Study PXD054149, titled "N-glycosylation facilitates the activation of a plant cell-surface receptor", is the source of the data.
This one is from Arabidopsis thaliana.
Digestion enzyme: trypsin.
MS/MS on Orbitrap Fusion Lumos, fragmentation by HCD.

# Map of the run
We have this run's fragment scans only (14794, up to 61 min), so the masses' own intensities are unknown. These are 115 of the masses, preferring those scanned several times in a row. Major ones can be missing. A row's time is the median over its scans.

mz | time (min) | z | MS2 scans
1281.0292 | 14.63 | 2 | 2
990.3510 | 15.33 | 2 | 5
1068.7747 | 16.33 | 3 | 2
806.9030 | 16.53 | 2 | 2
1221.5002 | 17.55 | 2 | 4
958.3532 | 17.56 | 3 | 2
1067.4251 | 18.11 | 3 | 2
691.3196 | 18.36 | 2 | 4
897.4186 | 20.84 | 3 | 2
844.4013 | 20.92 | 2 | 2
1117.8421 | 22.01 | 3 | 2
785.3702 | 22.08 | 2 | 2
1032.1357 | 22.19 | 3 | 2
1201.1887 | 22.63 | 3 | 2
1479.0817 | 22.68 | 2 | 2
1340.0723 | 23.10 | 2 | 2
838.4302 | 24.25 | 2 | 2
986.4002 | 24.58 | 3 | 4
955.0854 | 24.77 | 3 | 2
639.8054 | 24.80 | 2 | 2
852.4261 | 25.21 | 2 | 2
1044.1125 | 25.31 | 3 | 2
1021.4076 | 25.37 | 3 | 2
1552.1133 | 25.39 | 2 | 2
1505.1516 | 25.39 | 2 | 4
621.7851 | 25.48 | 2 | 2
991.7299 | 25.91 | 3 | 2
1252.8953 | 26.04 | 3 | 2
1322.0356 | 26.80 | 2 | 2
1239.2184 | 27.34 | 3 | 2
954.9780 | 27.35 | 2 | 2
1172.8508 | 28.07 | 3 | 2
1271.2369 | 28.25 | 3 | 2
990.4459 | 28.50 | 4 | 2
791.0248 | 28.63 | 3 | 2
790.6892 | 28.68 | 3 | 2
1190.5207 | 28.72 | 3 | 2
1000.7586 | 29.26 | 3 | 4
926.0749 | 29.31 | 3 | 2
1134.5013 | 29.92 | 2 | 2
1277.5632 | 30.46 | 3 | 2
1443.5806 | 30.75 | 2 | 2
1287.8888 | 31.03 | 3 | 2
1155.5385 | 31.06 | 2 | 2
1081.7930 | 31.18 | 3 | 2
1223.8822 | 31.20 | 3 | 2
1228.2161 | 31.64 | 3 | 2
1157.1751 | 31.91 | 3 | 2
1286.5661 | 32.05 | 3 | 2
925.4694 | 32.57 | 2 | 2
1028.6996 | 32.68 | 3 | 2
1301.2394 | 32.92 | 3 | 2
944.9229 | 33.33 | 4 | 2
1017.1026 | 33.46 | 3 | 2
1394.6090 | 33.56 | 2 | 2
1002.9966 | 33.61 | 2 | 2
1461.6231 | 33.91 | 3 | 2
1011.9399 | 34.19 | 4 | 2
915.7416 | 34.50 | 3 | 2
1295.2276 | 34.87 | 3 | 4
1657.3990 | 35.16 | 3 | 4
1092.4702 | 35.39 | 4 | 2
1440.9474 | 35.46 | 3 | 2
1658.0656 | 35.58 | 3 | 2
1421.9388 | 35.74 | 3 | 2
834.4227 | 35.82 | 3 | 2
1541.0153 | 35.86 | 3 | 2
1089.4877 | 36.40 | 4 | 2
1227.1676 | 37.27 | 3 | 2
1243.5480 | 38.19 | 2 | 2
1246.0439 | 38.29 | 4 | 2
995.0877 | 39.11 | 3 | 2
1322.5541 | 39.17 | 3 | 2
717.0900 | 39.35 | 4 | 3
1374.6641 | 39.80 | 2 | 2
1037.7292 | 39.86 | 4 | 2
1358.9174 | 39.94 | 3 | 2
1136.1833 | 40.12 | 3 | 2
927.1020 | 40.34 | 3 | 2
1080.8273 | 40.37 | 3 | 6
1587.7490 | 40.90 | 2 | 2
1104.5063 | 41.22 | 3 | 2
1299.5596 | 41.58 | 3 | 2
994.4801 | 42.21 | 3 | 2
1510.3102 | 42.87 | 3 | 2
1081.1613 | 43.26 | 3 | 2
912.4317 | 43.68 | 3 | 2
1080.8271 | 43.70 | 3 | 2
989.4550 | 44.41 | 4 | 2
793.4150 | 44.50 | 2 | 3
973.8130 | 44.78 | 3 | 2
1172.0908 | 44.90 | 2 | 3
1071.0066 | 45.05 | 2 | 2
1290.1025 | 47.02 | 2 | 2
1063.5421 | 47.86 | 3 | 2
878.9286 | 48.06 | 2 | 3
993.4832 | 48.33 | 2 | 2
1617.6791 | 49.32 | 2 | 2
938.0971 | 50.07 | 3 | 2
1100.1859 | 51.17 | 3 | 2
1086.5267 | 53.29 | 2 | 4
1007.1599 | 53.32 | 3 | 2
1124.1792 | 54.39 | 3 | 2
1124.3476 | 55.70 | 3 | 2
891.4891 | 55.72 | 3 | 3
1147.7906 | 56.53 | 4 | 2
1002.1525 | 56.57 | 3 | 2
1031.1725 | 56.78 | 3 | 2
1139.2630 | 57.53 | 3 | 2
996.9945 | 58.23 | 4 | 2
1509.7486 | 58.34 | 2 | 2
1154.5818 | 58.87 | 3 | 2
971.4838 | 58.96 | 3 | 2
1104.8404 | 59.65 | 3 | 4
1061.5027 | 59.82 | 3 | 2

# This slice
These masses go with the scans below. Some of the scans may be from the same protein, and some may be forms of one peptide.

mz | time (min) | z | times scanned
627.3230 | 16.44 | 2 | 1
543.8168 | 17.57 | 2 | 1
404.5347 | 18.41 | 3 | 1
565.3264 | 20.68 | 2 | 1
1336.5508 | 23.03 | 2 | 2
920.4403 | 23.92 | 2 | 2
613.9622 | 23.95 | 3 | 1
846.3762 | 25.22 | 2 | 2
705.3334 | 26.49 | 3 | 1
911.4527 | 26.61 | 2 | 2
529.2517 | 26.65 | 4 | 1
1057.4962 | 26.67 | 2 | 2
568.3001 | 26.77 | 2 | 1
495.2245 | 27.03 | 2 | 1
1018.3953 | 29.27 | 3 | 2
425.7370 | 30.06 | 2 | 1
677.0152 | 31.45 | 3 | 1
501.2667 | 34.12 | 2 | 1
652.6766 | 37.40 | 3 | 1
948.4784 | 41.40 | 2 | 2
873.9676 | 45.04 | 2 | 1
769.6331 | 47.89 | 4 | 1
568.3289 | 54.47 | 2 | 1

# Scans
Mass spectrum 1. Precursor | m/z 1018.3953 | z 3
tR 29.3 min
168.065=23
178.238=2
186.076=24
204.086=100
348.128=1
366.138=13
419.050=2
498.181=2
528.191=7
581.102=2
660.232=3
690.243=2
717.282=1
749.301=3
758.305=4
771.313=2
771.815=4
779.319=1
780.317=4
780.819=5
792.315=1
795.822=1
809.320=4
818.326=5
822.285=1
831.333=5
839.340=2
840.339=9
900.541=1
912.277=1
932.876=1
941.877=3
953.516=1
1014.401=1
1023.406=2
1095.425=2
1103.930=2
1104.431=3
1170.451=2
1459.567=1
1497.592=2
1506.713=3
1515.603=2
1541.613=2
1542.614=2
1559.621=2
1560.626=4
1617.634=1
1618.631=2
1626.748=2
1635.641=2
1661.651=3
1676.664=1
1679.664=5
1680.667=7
Ion assignments: no ion series assigned
Best candidate: no peptide assigned

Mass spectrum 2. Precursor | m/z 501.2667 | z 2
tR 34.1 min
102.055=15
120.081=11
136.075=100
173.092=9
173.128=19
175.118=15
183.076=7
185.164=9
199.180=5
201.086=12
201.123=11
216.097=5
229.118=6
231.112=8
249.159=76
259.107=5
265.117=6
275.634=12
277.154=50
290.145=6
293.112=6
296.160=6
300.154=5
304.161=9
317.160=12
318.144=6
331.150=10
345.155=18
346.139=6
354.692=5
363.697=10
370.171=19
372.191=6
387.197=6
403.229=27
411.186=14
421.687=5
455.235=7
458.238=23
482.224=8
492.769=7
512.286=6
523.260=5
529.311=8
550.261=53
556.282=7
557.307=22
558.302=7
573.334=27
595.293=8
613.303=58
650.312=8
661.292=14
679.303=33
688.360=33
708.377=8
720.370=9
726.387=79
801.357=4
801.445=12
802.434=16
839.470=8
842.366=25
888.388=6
Ion assignments: 102.055 is a1, 173.092 is a2, 175.118 is y1, 183.076 is b2-H2O, 201.086 is b2, 290.145 is y2, 296.160 is b3-H2O, 403.229 is y3, 411.186 is b4-H2O, 482.224 is b5-H2O, 573.334 is y5, 688.360 is y6, 801.445 is y7
Best candidate: EALDAVIDR
Chance of being right: 99%
Source protein: Metal ion-binding protein (At3g62010, F4IX22)
Probable second peptide in the scan: YLIGTGGHGK/2 at m/z 501.77, with 277.154 is b2, 455.235 is y5, 556.282 is y6, 613.303 is y7, 726.387 is y8, 839.470 is y9

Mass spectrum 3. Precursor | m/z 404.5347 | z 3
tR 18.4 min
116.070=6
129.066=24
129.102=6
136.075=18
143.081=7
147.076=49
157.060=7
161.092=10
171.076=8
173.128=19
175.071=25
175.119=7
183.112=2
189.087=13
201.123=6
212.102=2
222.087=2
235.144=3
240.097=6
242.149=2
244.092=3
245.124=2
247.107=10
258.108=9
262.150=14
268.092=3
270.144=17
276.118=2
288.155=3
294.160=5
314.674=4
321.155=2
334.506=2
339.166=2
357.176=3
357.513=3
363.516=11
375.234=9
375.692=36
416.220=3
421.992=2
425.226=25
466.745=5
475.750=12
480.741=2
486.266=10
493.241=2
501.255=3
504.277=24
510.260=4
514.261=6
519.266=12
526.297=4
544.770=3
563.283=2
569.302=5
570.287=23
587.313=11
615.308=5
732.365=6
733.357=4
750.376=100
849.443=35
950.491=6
Ion assignments: no ion series assigned
Best candidate: not identified

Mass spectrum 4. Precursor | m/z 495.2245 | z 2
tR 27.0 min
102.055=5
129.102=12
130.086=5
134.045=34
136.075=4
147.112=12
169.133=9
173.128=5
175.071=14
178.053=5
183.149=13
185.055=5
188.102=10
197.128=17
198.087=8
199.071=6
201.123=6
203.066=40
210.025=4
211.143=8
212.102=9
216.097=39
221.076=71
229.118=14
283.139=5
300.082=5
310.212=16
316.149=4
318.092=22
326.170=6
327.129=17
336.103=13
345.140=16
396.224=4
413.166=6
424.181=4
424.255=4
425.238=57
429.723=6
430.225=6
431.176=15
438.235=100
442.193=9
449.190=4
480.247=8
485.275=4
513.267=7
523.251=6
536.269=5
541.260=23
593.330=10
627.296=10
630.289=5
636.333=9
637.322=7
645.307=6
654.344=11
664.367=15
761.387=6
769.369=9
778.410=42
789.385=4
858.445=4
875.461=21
Ion assignments: 102.055 is Imm-E, 134.045 is y1, 169.133 is int PV-CO, 188.102 is a2, 197.128 is int PV, 198.087 is b2-H2O, 199.071 is b2-NH3, 201.123 is int LD-CO, 203.066 is y2-H2O, 216.097 is b2, 221.076 is y2, 229.118 is int LD, 310.212 is int PVL, 316.149 is int LDS, 318.092 is y3-H2O, 326.170 is int EPV, 327.129 is b3-H2O, 336.103 is y3, 345.140 is b3, 424.181 is b4-H2O, 425.238 is int PVLD, 431.176 is y4-H2O, 442.193 is b4, 449.190 is y4, 513.267 is a5, 523.251 is b5-H2O, 541.260 is b5, 627.296 is y6-H2O, 636.333 is b6-H2O, 637.322 is b6-NH3, 645.307 is y6, 654.344 is b6, 769.369 is b7
Best candidate: NTEPVLDSD
Chance of being right: 99%

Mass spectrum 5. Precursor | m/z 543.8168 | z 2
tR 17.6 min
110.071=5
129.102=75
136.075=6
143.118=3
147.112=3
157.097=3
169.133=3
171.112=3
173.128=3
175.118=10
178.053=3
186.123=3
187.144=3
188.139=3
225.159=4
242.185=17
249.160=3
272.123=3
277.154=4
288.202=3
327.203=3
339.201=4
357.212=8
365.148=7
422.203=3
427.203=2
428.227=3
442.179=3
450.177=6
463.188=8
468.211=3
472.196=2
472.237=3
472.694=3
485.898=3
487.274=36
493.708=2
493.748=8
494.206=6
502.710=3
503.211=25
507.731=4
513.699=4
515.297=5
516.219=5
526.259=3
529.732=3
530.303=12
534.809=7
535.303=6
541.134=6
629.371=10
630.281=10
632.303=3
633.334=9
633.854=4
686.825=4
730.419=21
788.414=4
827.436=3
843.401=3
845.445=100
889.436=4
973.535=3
Ion assignments: 175.118 is y1, 225.159 is b2-NH3, 242.185 is b2, 288.202 is y2, 339.201 is b3-H2O, 357.212 is b3, 487.274 is y8++, 530.303 is y4, 534.809 is p-H2O++, 535.303 is p-NH3++, 629.371 is y5, 730.419 is y6, 827.436 is y7-H2O, 845.445 is y7, 973.535 is y8
Best candidate: LKDTVNQLR
Chance of being right: 99%
Source protein: Syntaxin-71 (SYP71, Q9SF29)

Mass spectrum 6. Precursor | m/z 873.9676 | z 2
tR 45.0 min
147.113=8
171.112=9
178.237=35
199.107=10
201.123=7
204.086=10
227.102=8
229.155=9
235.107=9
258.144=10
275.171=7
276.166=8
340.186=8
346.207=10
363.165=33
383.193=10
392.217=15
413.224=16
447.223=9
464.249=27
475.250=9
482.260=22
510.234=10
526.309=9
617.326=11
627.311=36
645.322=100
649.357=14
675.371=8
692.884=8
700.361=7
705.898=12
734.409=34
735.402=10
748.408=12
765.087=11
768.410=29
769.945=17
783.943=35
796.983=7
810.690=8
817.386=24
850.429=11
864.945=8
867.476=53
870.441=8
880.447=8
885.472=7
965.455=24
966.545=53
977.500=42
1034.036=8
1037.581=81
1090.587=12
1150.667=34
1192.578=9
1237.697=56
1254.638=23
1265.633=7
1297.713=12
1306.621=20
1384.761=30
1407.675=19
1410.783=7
Ion assignments: 235.107 is b2, 276.166 is y2, 363.165 is b3, 413.224 is y3, 510.234 is b4, 526.309 is y4, 692.884 is y12++, 748.408 is y13-NH3++, 768.410 is y6, 867.476 is y7, 880.447 is b8, 966.545 is y8, 1037.581 is y9, 1150.667 is y10, 1237.697 is y11, 1384.761 is y12
Best candidate: YAQFSLAVVNQIHTR
Chance of being right: 99%
Source protein: Ubiquitin C-terminal hydrolase 12 (UBP12, Q9FPT1)

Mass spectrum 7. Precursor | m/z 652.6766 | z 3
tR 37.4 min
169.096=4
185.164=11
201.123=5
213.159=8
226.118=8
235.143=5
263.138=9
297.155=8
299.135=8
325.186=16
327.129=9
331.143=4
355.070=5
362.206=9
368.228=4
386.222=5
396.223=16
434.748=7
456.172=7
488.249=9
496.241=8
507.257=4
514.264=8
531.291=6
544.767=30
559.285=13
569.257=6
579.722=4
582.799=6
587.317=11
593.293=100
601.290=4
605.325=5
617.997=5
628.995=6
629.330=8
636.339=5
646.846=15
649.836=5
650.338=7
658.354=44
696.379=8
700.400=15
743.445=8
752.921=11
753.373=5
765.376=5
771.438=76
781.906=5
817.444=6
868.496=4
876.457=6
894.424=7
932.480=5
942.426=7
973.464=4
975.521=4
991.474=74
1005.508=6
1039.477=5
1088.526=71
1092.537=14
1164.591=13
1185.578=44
Ion assignments: 169.096 is b2, 185.164 is int VL-CO, 213.159 is int VL, 226.118 is int PQ, 235.143 is int VY-CO, 263.138 is int VY, 297.155 is b3, 325.186 is int PQV, 362.206 is int VYV, 368.228 is a4, 396.223 is b4, 488.249 is int PQVY, 496.241 is y8++, 531.291 is a5, 544.767 is y9++, 559.285 is b5, 587.317 is int PQVYV, 593.293 is y10++, 628.995 is y16+++, 629.330 is y16+++ isotope, 636.339 is y5, 649.836 is y11++, 650.338 is y11++ isotope, 658.354 is b6, 700.400 is int PQVYVL, 743.445 is a7, 765.376 is y6, 771.438 is b7, 868.496 is b8, 894.424 is y7, 973.464 is y8-H2O, 991.474 is y8, 1088.526 is y9, 1185.578 is y10
Best candidate: APQVYVLPPPEEEMTKK
Chance of being right: 98%

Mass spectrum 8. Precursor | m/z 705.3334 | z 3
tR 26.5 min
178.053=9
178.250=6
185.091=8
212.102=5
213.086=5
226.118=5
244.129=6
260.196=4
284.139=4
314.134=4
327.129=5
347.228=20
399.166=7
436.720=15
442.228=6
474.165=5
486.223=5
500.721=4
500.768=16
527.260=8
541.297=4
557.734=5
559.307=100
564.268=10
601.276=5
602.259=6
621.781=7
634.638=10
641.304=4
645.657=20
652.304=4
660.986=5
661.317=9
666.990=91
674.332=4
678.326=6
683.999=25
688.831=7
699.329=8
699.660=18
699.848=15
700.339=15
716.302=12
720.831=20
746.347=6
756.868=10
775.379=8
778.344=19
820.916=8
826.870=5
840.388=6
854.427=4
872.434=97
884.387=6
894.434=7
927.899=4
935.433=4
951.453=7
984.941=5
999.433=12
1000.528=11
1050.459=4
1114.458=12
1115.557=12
Ion assignments: 185.091 is a2, 212.102 is int PN, 213.086 is b2, 244.129 is int DK, 260.196 is y2, 284.139 is int PW, 314.134 is int PTD, 327.129 is b3, 347.228 is y3, 399.166 is int PWD, 436.720 is y8++, 442.228 is int DKPT, 474.165 is b4, 500.768 is y9++, 527.260 is int PWDK, 541.297 is y5-H2O, 557.734 is b9++, 559.307 is y5, 601.276 is int PNM(ox)KN, 602.259 is b5, 621.781 is b10++, 634.638 is y16+++, 652.304 is b6-CH4SO, 666.990 is y17+++, 674.332 is y6, 683.999 is p-CH4SO+++, 699.329 is p-H2O+++, 699.660 is p-NH3+++, 699.848 is y12++, 716.302 is b6, 720.831 is b12++, 756.868 is y13++, 775.379 is y7, 778.344 is b13++, 820.916 is y14++, 826.870 is b14++, 854.427 is y8-H2O, 872.434 is y8, 884.387 is b15++, 894.434 is y15++, 927.899 is b16++, 935.433 is b8-CH4SO, 951.453 is y16++, 999.433 is b8, 1000.528 is y9, 1050.459 is b9-CH4SO, 1114.458 is b9, 1115.557 is y10
Best candidate: DPNM(ox)KNPWDKPTDPDSIK
Chance of being right: 98%
Source protein: NAD(P)H-quinone oxidoreductase subunit L, chloroplastic (ndhL, Q9CAC5)

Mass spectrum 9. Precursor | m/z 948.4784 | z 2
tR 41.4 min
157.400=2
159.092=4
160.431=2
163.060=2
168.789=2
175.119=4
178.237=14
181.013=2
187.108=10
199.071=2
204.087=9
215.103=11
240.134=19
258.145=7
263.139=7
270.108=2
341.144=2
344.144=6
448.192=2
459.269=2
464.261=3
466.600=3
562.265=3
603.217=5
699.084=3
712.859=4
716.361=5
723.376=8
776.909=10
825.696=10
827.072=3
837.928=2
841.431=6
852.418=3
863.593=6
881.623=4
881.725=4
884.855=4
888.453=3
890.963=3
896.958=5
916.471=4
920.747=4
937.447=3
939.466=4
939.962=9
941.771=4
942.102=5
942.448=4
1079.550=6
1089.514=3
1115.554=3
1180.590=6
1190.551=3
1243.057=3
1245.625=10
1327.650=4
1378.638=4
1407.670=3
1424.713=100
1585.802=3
Ion assignments: 175.119 is y1, 187.108 is a2, 215.103 is b2, 240.134 is int EK-H2O, 258.145 is int EK, 344.144 is b3, 459.269 is y4, 712.859 is y12++, 716.361 is b6, 723.376 is y6, 776.909 is y13++, 841.431 is y14++, 852.418 is y7, 890.963 is y15++, 939.466 is p-H2O++, 939.962 is p-NH3++, 1079.550 is y9, 1180.590 is y10, 1327.650 is y11, 1424.713 is y12
Best candidate: DVEKPFTNLEYTGINR
Chance of being right: 99%
Source protein: Metal ion-binding protein (At3g62010, F4IX22)

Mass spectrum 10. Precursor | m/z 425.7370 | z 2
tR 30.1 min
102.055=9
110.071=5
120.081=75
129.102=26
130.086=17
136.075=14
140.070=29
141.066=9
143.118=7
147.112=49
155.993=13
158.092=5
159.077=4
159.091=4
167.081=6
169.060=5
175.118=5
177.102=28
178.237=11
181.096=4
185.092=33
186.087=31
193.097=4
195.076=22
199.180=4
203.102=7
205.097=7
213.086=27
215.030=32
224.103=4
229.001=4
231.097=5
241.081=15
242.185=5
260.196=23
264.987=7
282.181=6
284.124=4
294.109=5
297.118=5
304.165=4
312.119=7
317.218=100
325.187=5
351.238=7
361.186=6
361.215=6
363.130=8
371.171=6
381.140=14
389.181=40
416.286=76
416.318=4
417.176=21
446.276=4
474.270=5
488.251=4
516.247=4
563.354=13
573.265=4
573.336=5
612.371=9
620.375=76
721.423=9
Ion assignments: 102.055 is a1, 120.081 is Imm-F, 129.102 is y1-H2O, 130.086 is y1-NH3, 141.066 is int TG-H2O, 147.112 is y1, 159.077 is int TG, 177.102 is int GF-CO, 203.102 is a2, 205.097 is int GF, 213.086 is b2-H2O, 231.097 is b2, 242.185 is y2-H2O, 260.196 is y2, 282.181 is y5++, 304.165 is int GFV, 317.218 is y3, 361.186 is int GFVG, 361.215 is y7++, 416.286 is y4, 417.176 is b4-H2O, 516.247 is b5-H2O, 563.354 is y5, 573.265 is b6-H2O, 620.375 is y6, 721.423 is y7
Best candidate: ETGFVGLK
Chance of being right: 99%
Source protein: Ubiquitin C-terminal hydrolase 12 (UBP12, Q9FPT1) (or a close relative)

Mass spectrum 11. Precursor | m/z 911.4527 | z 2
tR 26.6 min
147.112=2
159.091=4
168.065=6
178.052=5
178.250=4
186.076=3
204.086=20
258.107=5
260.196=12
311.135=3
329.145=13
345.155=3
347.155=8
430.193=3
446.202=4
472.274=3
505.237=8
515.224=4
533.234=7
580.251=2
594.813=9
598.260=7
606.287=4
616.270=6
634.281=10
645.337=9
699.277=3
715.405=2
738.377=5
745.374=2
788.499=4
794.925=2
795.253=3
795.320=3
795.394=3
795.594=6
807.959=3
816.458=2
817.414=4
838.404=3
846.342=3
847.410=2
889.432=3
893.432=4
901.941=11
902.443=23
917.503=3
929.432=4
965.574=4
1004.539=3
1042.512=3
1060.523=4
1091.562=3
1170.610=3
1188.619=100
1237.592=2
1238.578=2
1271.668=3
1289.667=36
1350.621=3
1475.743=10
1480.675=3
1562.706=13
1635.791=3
Ion assignments: 147.112 is y1, 159.091 is Imm-W, 258.107 is b3-H2O, 260.196 is y2, 329.145 is b4-H2O, 345.155 is int SAW, 347.155 is b4, 446.202 is int TSAW, 472.274 is y4, 505.237 is a5, 515.224 is b5-H2O, 533.234 is b5, 594.813 is y11++, 606.287 is a6, 616.270 is b6-H2O, 634.281 is b6, 645.337 is y12++, 715.405 is y6, 738.377 is y13++, 816.458 is y7, 817.414 is y15++, 838.404 is b16++, 902.443 is p-H2O++, 917.503 is y8, 1004.539 is y9, 1091.562 is y10, 1170.610 is y11-H2O, 1188.619 is y11, 1289.667 is y12, 1350.621 is b13, 1475.743 is y13, 1562.706 is b15
Best candidate: STSAWTPSSTTSRPDIK
Chance of being right: 99%
Source protein: Syntaxin-71 (SYP71, Q9SF29)

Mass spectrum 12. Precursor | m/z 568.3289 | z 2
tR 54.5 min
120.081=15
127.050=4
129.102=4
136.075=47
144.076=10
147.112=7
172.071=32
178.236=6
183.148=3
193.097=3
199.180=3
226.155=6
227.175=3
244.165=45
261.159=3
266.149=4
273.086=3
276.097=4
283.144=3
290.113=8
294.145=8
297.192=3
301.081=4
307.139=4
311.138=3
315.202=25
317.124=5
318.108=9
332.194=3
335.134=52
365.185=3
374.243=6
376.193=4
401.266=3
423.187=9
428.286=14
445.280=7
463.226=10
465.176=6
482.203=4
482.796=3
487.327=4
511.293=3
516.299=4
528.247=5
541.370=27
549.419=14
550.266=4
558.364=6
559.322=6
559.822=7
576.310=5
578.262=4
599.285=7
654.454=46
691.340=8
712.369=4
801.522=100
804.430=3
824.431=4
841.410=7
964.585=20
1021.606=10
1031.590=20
Ion assignments: 120.081 is Imm-F, 129.102 is y1-H2O, 136.075 is Imm-Y, 144.076 is a2, 147.112 is y1, 172.071 is b2, 199.180 is int LL-CO, 226.155 is y2-H2O, 227.175 is int LL, 244.165 is y2, 261.159 is int FL, 283.144 is int YF-CO, 297.192 is y3-H2O, 307.139 is a3, 311.138 is int YF, 315.202 is y3, 317.124 is b3-H2O, 318.108 is b3-NH3, 335.134 is b3, 374.243 is int FLL, 401.266 is y7++, 428.286 is y4, 465.176 is b4-NH3, 482.203 is b4, 482.796 is y8++, 487.327 is int FLLL, 541.370 is y5, 559.322 is p-H2O++, 559.822 is p-H2O++ isotope, 578.262 is b5-NH3, 654.454 is y6, 691.340 is b6-NH3, 801.522 is y7, 804.430 is b7-NH3, 964.585 is y8, 1021.606 is y9
Best candidate: NGYFLLLAPK
Chance of being right: 99%
Source protein: Non-classical arabinogalactan protein 31 (AGP31, Q9FZA2)

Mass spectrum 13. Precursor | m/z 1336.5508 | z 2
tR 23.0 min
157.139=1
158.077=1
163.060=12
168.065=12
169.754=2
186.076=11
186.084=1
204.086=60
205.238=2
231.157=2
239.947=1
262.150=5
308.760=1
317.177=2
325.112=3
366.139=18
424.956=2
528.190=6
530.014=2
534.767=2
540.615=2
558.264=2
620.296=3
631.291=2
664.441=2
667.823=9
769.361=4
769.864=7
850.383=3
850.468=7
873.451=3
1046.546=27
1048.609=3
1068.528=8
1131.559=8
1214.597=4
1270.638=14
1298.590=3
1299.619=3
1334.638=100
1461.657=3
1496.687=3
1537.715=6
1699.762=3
Ion assignments: no ion series assigned
Best candidate: unidentified

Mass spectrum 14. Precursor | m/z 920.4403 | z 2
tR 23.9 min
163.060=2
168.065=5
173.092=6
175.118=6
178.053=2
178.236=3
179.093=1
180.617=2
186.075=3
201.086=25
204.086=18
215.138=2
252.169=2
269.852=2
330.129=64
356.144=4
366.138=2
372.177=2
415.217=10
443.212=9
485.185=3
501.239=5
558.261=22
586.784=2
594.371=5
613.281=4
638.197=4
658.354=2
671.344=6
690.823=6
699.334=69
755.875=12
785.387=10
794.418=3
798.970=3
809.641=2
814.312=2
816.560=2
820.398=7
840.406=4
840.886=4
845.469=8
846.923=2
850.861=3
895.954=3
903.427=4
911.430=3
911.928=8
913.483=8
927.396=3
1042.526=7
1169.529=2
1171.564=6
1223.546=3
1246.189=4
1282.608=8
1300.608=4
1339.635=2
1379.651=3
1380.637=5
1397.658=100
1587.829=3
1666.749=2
Ion assignments: 173.092 is a2, 175.118 is y1, 201.086 is b2, 330.129 is b3, 356.144 is int PEE, 372.177 is int EEI, 415.217 is a4, 443.212 is b4, 485.185 is int PEEE, 501.239 is y4, 558.261 is y5, 613.281 is int PEEEK, 671.344 is y6, 690.823 is y12-NH3++, 699.334 is y12++, 755.875 is y13++, 785.387 is y7, 820.398 is y14++, 911.430 is p-H2O++, 911.928 is p-NH3++, 913.483 is y8, 927.396 is b8, 1042.526 is y9, 1169.529 is b10, 1171.564 is y10, 1282.608 is b11, 1300.608 is y11, 1339.635 is b12, 1379.651 is y12-H2O, 1380.637 is y12-NH3, 1397.658 is y12
Best candidate: AEEIPEEEKNIGPNDR
Chance of being right: 99%
Source protein: Ubiquitin C-terminal hydrolase 12 (UBP12, Q9FPT1) (or a close relative)

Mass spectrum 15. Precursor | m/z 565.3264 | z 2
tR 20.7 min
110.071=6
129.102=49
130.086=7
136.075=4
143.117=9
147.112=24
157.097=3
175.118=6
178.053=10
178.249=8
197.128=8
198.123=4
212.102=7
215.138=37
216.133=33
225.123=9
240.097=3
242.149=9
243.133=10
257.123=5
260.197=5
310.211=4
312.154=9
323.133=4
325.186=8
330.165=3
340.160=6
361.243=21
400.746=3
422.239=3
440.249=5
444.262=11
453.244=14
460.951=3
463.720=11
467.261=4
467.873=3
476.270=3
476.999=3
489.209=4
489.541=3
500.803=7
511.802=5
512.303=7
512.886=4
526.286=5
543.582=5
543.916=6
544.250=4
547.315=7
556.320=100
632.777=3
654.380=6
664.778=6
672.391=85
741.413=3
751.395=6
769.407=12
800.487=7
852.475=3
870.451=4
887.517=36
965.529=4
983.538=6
Ion assignments: 129.102 is y1-H2O, 130.086 is y1-NH3, 147.112 is y1, 197.128 is int PV, 198.123 is int SK-H2O, 215.138 is a2, 216.133 is int SK, 225.123 is b2-H2O, 243.133 is b2, 260.197 is y2, 312.154 is b3-H2O, 330.165 is b3, 361.243 is y3, 400.746 is y7++, 440.249 is b4-H2O, 444.262 is y8++, 476.270 is y4, 500.803 is y9++, 526.286 is int PVDTL, 556.320 is p-H2O++, 654.380 is b6, 672.391 is y6, 741.413 is a7, 751.395 is b7-H2O, 769.407 is b7, 800.487 is y7, 870.451 is b8, 887.517 is y8, 965.529 is b9-H2O, 983.538 is b9
Best candidate: ELSKPVDTLK
Chance of being right: 99%
Source protein: Metal ion-binding protein (At3g62010, F4IX22)

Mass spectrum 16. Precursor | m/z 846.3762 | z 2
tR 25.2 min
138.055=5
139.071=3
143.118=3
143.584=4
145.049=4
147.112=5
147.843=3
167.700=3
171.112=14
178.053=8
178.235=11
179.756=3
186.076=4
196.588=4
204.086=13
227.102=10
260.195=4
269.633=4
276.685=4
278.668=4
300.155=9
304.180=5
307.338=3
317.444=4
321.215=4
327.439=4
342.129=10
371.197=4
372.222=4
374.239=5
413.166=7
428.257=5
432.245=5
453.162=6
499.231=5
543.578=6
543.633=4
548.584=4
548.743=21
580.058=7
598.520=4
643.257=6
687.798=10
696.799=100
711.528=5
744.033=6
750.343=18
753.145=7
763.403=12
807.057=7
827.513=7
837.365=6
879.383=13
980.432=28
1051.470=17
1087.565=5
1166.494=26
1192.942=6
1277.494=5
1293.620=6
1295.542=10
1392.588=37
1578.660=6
Ion assignments: 143.118 is a2, 147.112 is y1, 171.112 is b2, 227.102 is int EP, 260.195 is y2, 300.155 is b3, 342.129 is int PED, 374.239 is y3, 413.166 is int GEPE, 643.257 is int PEDATE, 687.798 is y12-H2O++, 696.799 is y12++, 750.343 is y6, 837.365 is p-H2O++, 879.383 is y7, 980.432 is y8, 1051.470 is y9, 1166.494 is y10, 1295.542 is y11, 1392.588 is y12, 1578.660 is y14
Best candidate: IGEPEDATESC(cam)ENLK
Chance of being right: 99%
Source protein: Elongator complex protein 1 (ELP1, Q9FNA4)

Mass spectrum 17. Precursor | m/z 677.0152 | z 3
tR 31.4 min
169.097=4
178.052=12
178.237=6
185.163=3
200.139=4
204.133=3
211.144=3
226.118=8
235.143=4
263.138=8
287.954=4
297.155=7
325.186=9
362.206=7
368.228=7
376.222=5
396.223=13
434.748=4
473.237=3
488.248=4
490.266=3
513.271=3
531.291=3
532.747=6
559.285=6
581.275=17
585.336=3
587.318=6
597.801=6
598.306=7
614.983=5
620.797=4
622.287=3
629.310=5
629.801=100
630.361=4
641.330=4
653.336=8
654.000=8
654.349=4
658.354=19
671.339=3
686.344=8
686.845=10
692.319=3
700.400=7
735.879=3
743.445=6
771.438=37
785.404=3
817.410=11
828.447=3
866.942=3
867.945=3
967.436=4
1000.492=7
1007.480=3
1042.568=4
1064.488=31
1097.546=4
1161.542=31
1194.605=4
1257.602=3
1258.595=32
Ion assignments: 169.097 is b2, 204.133 is y1, 211.144 is int LP, 226.118 is int PQ, 235.143 is int VY-CO, 263.138 is int VY, 297.155 is b3, 325.186 is int PQV, 362.206 is int VYV, 368.228 is a4, 376.222 is int YVL, 396.223 is b4, 488.248 is int PQVY, 490.266 is int QVYV, 531.291 is a5, 532.747 is y8++, 559.285 is b5, 581.275 is y9++, 587.318 is int PQVYV, 597.801 is y10-CH4SO++, 598.306 is y10-CH4SO++ isotope, 620.797 is y10-H2O++, 629.801 is y10++, 630.361 is a6, 641.330 is b6-NH3, 653.336 is y16+++, 654.349 is y11-CH4SO++, 658.354 is b6, 671.339 is p-NH3+++, 686.344 is y11++, 686.845 is y11++ isotope, 700.400 is int PQVYVL, 735.879 is y12++, 743.445 is a7, 771.438 is b7, 817.410 is y13++, 866.942 is y14++, 967.436 is y7, 1000.492 is y8-CH4SO, 1064.488 is y8, 1097.546 is y9-CH4SO, 1161.542 is y9, 1194.605 is y10-CH4SO, 1258.595 is y10
Best candidate: APQVYVLPPPEEEM(ox)TKK(cam)
Chance of being right: 20%
Also possible: APQVYVLPPPEEEM(ox)TK(cam)K, probability 15%; APQVYVLPPPEEE(cam)M(ox)TKK, probability 15%; APQVYVLPPPE(cam)EEM(ox)TKK, probability 10%

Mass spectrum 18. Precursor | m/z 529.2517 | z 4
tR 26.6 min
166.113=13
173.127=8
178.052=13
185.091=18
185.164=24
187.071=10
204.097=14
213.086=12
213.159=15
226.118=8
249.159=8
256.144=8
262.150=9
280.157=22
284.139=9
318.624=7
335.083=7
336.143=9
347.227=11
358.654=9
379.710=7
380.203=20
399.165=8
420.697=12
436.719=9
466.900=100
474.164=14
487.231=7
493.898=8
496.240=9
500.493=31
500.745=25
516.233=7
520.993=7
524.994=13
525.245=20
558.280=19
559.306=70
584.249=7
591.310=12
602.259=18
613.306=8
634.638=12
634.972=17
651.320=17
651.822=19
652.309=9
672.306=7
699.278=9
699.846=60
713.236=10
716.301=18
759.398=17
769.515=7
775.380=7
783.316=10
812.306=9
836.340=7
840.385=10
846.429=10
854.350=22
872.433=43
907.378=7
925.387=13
The same neutral mass as scan 8, in a different charge state and at about the same time. The peaks in common include that scan's b6, y3, y5, y7, y8, y8++, y12++ and y16+++.
Ion assignments: 185.091 is a2, 213.086 is b2, 256.144 is int PW-CO, 280.157 is y5++, 284.139 is int PW, 347.227 is y3, 358.654 is b6++, 399.165 is int PWD, 436.719 is y8++, 466.900 is y12+++, 474.164 is b4, 487.231 is int PNM(ox)K, 500.493 is y17++++, 500.745 is y17++++ isotope, 524.994 is p-NH3++++, 525.245 is p-NH3++++ isotope, 558.280 is y10++, 559.306 is y5, 584.249 is b5-H2O, 602.259 is b5, 634.638 is y16+++, 634.972 is y16+++ isotope, 651.320 is y11++, 651.822 is y11++ isotope, 699.278 is b6-NH3, 699.846 is y12++, 716.301 is b6, 775.380 is y7, 872.433 is y8
Best candidate: DPNM(ox)KNPWDKPTDPDSIK
Chance of being right: 99%
Source protein: NAD(P)H-quinone oxidoreductase subunit L, chloroplastic (ndhL, Q9CAC5)

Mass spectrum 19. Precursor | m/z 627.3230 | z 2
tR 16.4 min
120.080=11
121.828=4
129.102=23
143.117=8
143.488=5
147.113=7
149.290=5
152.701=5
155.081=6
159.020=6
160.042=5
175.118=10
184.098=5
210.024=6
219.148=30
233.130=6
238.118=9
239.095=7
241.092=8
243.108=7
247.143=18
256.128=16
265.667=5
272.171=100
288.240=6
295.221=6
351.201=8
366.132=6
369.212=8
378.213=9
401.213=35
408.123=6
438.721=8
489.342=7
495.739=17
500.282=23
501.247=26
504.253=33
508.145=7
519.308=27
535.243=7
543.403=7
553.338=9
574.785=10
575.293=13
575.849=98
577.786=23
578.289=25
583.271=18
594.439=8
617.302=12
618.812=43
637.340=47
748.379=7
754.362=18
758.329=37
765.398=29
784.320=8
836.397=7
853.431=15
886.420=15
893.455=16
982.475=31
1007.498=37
Ion assignments: 120.080 is Imm-F, 175.118 is y1, 219.148 is a2, 243.108 is int NQ, 247.143 is b2, 272.171 is y2, 401.213 is y3, 438.721 is y7-NH3++, 495.739 is y8-NH3++, 500.282 is y4, 504.253 is y8++, 577.786 is y9++, 578.289 is y9++ isotope, 617.302 is b5, 618.812 is p-NH3++, 637.340 is y5, 754.362 is b6, 765.398 is y6, 836.397 is b7-NH3, 853.431 is b7, 893.455 is y7, 982.475 is b8, 1007.498 is y8
Best candidate: VFNQQHVEPR
Chance of being right: 99%
Source protein: Metal ion-binding protein (At3g62010, F4IX22)
Probable second peptide in the scan: GPTIKPC(cam)PPC(cam)K/2 at m/z 627.82, with 147.113 is y1, 155.081 is b2, 256.128 is b3, 369.212 is b4, 501.247 is y4, 758.329 is y6, 886.420 is y7

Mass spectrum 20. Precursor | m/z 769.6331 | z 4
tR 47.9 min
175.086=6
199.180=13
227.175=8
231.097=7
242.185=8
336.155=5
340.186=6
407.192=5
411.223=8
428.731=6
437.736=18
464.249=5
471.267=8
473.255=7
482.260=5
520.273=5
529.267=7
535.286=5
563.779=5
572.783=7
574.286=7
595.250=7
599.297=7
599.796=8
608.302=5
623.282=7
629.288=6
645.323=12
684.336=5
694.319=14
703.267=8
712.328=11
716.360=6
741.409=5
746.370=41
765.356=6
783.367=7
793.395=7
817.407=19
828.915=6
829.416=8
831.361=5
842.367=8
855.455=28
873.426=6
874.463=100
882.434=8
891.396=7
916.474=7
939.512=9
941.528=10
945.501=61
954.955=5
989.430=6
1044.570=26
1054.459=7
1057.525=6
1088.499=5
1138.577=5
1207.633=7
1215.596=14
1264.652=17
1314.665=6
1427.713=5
Ion assignments: no ion series assigned
Best candidate: no confident match

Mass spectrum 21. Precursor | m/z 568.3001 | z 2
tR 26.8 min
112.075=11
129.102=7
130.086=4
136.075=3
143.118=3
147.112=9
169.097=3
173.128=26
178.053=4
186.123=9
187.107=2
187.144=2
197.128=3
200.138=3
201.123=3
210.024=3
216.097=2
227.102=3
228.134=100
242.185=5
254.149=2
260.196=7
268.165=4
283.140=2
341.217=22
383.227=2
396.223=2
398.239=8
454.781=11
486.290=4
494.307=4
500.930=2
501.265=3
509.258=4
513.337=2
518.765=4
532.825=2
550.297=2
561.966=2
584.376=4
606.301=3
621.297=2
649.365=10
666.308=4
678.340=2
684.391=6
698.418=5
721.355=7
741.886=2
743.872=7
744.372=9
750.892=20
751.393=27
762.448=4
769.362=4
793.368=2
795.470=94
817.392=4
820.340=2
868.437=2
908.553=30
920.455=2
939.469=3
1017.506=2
Ion assignments: 136.075 is Imm-Y, 197.128 is b2, 268.165 is b3, 518.765 is y9++, 606.301 is y5, 769.362 is y6, 868.437 is y7, 939.469 is y8
Best candidate: VPAVYAVNM(ox)R
Chance of being right: 90%
Source protein: Indole-3-acetaldehyde oxidase (AAO1, Q7G193)

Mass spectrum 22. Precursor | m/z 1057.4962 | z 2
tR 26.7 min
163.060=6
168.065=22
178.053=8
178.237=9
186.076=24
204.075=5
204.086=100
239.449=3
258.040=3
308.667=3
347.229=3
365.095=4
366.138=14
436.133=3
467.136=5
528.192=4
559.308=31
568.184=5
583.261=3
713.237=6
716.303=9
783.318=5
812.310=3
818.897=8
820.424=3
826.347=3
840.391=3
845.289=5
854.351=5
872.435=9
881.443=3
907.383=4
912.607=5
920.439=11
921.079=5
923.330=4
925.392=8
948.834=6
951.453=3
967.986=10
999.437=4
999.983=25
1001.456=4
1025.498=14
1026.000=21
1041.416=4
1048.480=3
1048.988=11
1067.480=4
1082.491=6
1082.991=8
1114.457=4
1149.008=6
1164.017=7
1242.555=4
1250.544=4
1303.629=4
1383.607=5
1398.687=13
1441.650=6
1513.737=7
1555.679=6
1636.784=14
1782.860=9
Same neutral mass as scan 18, at another charge and at about the same time. Recurring here: scan 18's b6, y3, y5 and y8.
Ion assignments: 347.229 is y3, 559.308 is y5, 716.303 is b6, 872.435 is y8, 951.453 is y16++, 967.986 is y17-CH4SO++, 999.437 is b8, 999.983 is y17++, 1025.498 is p-CH4SO++, 1026.000 is p-CH4SO++ isotope, 1048.480 is p-H2O++, 1048.988 is p-NH3++, 1114.457 is b9, 1242.555 is b10, 1398.687 is y12, 1555.679 is b13
Best candidate: DPNM(ox)KNPWDKPTDPDSIK
Chance of being right: 90%
Source protein: NAD(P)H-quinone oxidoreductase subunit L, chloroplastic (ndhL, Q9CAC5)

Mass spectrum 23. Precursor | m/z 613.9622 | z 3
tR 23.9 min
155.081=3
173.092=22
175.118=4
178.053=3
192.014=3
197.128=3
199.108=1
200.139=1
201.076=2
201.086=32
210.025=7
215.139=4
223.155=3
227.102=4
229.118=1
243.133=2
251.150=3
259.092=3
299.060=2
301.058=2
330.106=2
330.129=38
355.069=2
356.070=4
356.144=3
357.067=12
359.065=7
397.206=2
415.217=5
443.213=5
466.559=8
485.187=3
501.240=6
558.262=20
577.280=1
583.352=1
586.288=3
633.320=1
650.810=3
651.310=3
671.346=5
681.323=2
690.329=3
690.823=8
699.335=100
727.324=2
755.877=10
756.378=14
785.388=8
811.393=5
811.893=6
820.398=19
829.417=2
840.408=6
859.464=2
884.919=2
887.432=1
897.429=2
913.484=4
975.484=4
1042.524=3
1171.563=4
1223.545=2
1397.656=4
Same neutral mass as scan 14, at another charge and at about the same time. Shared peaks include scan 14's y7, y8, y9, y10, y12, y12++, y13++ and y14++.
Ion assignments: 155.081 is int GP, 173.092 is a2, 175.118 is y1, 199.108 is int PE-CO, 201.086 is b2, 215.139 is int EI-CO, 227.102 is int PE, 243.133 is int EI, 259.092 is int EE, 330.129 is b3, 356.144 is int PEE, 415.217 is a4, 443.213 is b4, 485.187 is int PEEE, 501.240 is y4, 558.262 is y5, 577.280 is y10-H2O++, 586.288 is y10++, 650.810 is y11++, 651.310 is y11++ isotope, 671.346 is y6, 690.329 is y12-H2O++, 690.823 is y12-NH3++, 699.335 is y12++, 727.324 is int PEEEKN, 755.877 is y13++, 756.378 is y13++ isotope, 785.388 is y7, 811.393 is y14-H2O++, 811.893 is y14-H2O++ isotope, 820.398 is y14++, 884.919 is y15++, 913.484 is y8, 1042.524 is y9, 1171.563 is y10, 1397.656 is y12
Best candidate: AEEIPEEEKNIGPNDR
Chance of being right: 99%
Source protein: Ubiquitin C-terminal hydrolase 12 (UBP12, Q9FPT1) (or a close relative)

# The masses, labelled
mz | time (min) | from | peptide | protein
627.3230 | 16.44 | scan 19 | VFNQQHVEPR | Metal ion-binding protein (F4IX22)
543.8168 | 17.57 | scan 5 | LKDTVNQLR | SYP71
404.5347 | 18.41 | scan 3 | unassigned | -
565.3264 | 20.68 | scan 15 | ELSKPVDTLK | Metal ion-binding protein (F4IX22)
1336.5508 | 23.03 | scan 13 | unassigned | -
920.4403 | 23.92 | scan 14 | AEEIPEEEKNIGPNDR | UBP12 (or a close relative)
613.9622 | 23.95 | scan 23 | AEEIPEEEKNIGPNDR | UBP12 (or a close relative)
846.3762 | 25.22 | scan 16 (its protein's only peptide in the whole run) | IGEPEDATESC(cam)ENLK | ELP1 (rests on one peptide)
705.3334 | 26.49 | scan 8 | DPNM(ox)KNPWDKPTDPDSIK | ndhL
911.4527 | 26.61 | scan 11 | STSAWTPSSTTSRPDIK | SYP71
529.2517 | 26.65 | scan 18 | DPNM(ox)KNPWDKPTDPDSIK | ndhL
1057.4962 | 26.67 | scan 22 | DPNM(ox)KNPWDKPTDPDSIK | ndhL
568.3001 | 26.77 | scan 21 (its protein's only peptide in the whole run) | VPAVYAVNM(ox)R | AAO1 (rests on one peptide)
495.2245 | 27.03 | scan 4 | NTEPVLDSD | -
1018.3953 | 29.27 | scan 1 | unassigned | -
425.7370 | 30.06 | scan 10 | ETGFVGLK | UBP12 (or a close relative)
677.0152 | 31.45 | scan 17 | APQVYVLPPPEEEM(ox)TKK(cam) (only a guess) | -
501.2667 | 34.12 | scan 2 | EALDAVIDR | Metal ion-binding protein (F4IX22)
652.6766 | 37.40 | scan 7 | APQVYVLPPPEEEMTKK | -
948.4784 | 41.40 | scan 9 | DVEKPFTNLEYTGINR | Metal ion-binding protein (F4IX22)
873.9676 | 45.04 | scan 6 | YAQFSLAVVNQIHTR | UBP12
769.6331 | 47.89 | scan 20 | unassigned | -
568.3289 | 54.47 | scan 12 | NGYFLLLAPK | AGP31

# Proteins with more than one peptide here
- Scans 2, 9, 15 and 19: 4 peptides of Metal ion-binding protein (At3g62010, F4IX22). These scans cover residues 107-122, 743-751, 768-777 and 968-977 of its 1254 residues.
- Scans 5 and 11: 2 peptides of Syntaxin-71 (SYP71, Q9SF29). These scans cover residues 130-146 and 231-239 of its 266 residues.
- Scans 6, 10, 14 and 23: 3 peptides of Ubiquitin C-terminal hydrolase 12 (UBP12, Q9FPT1). These scans cover residues 117-131, 195-202 and 980-995 of its 1116 residues. 2 of the peptides could also come from a close relative.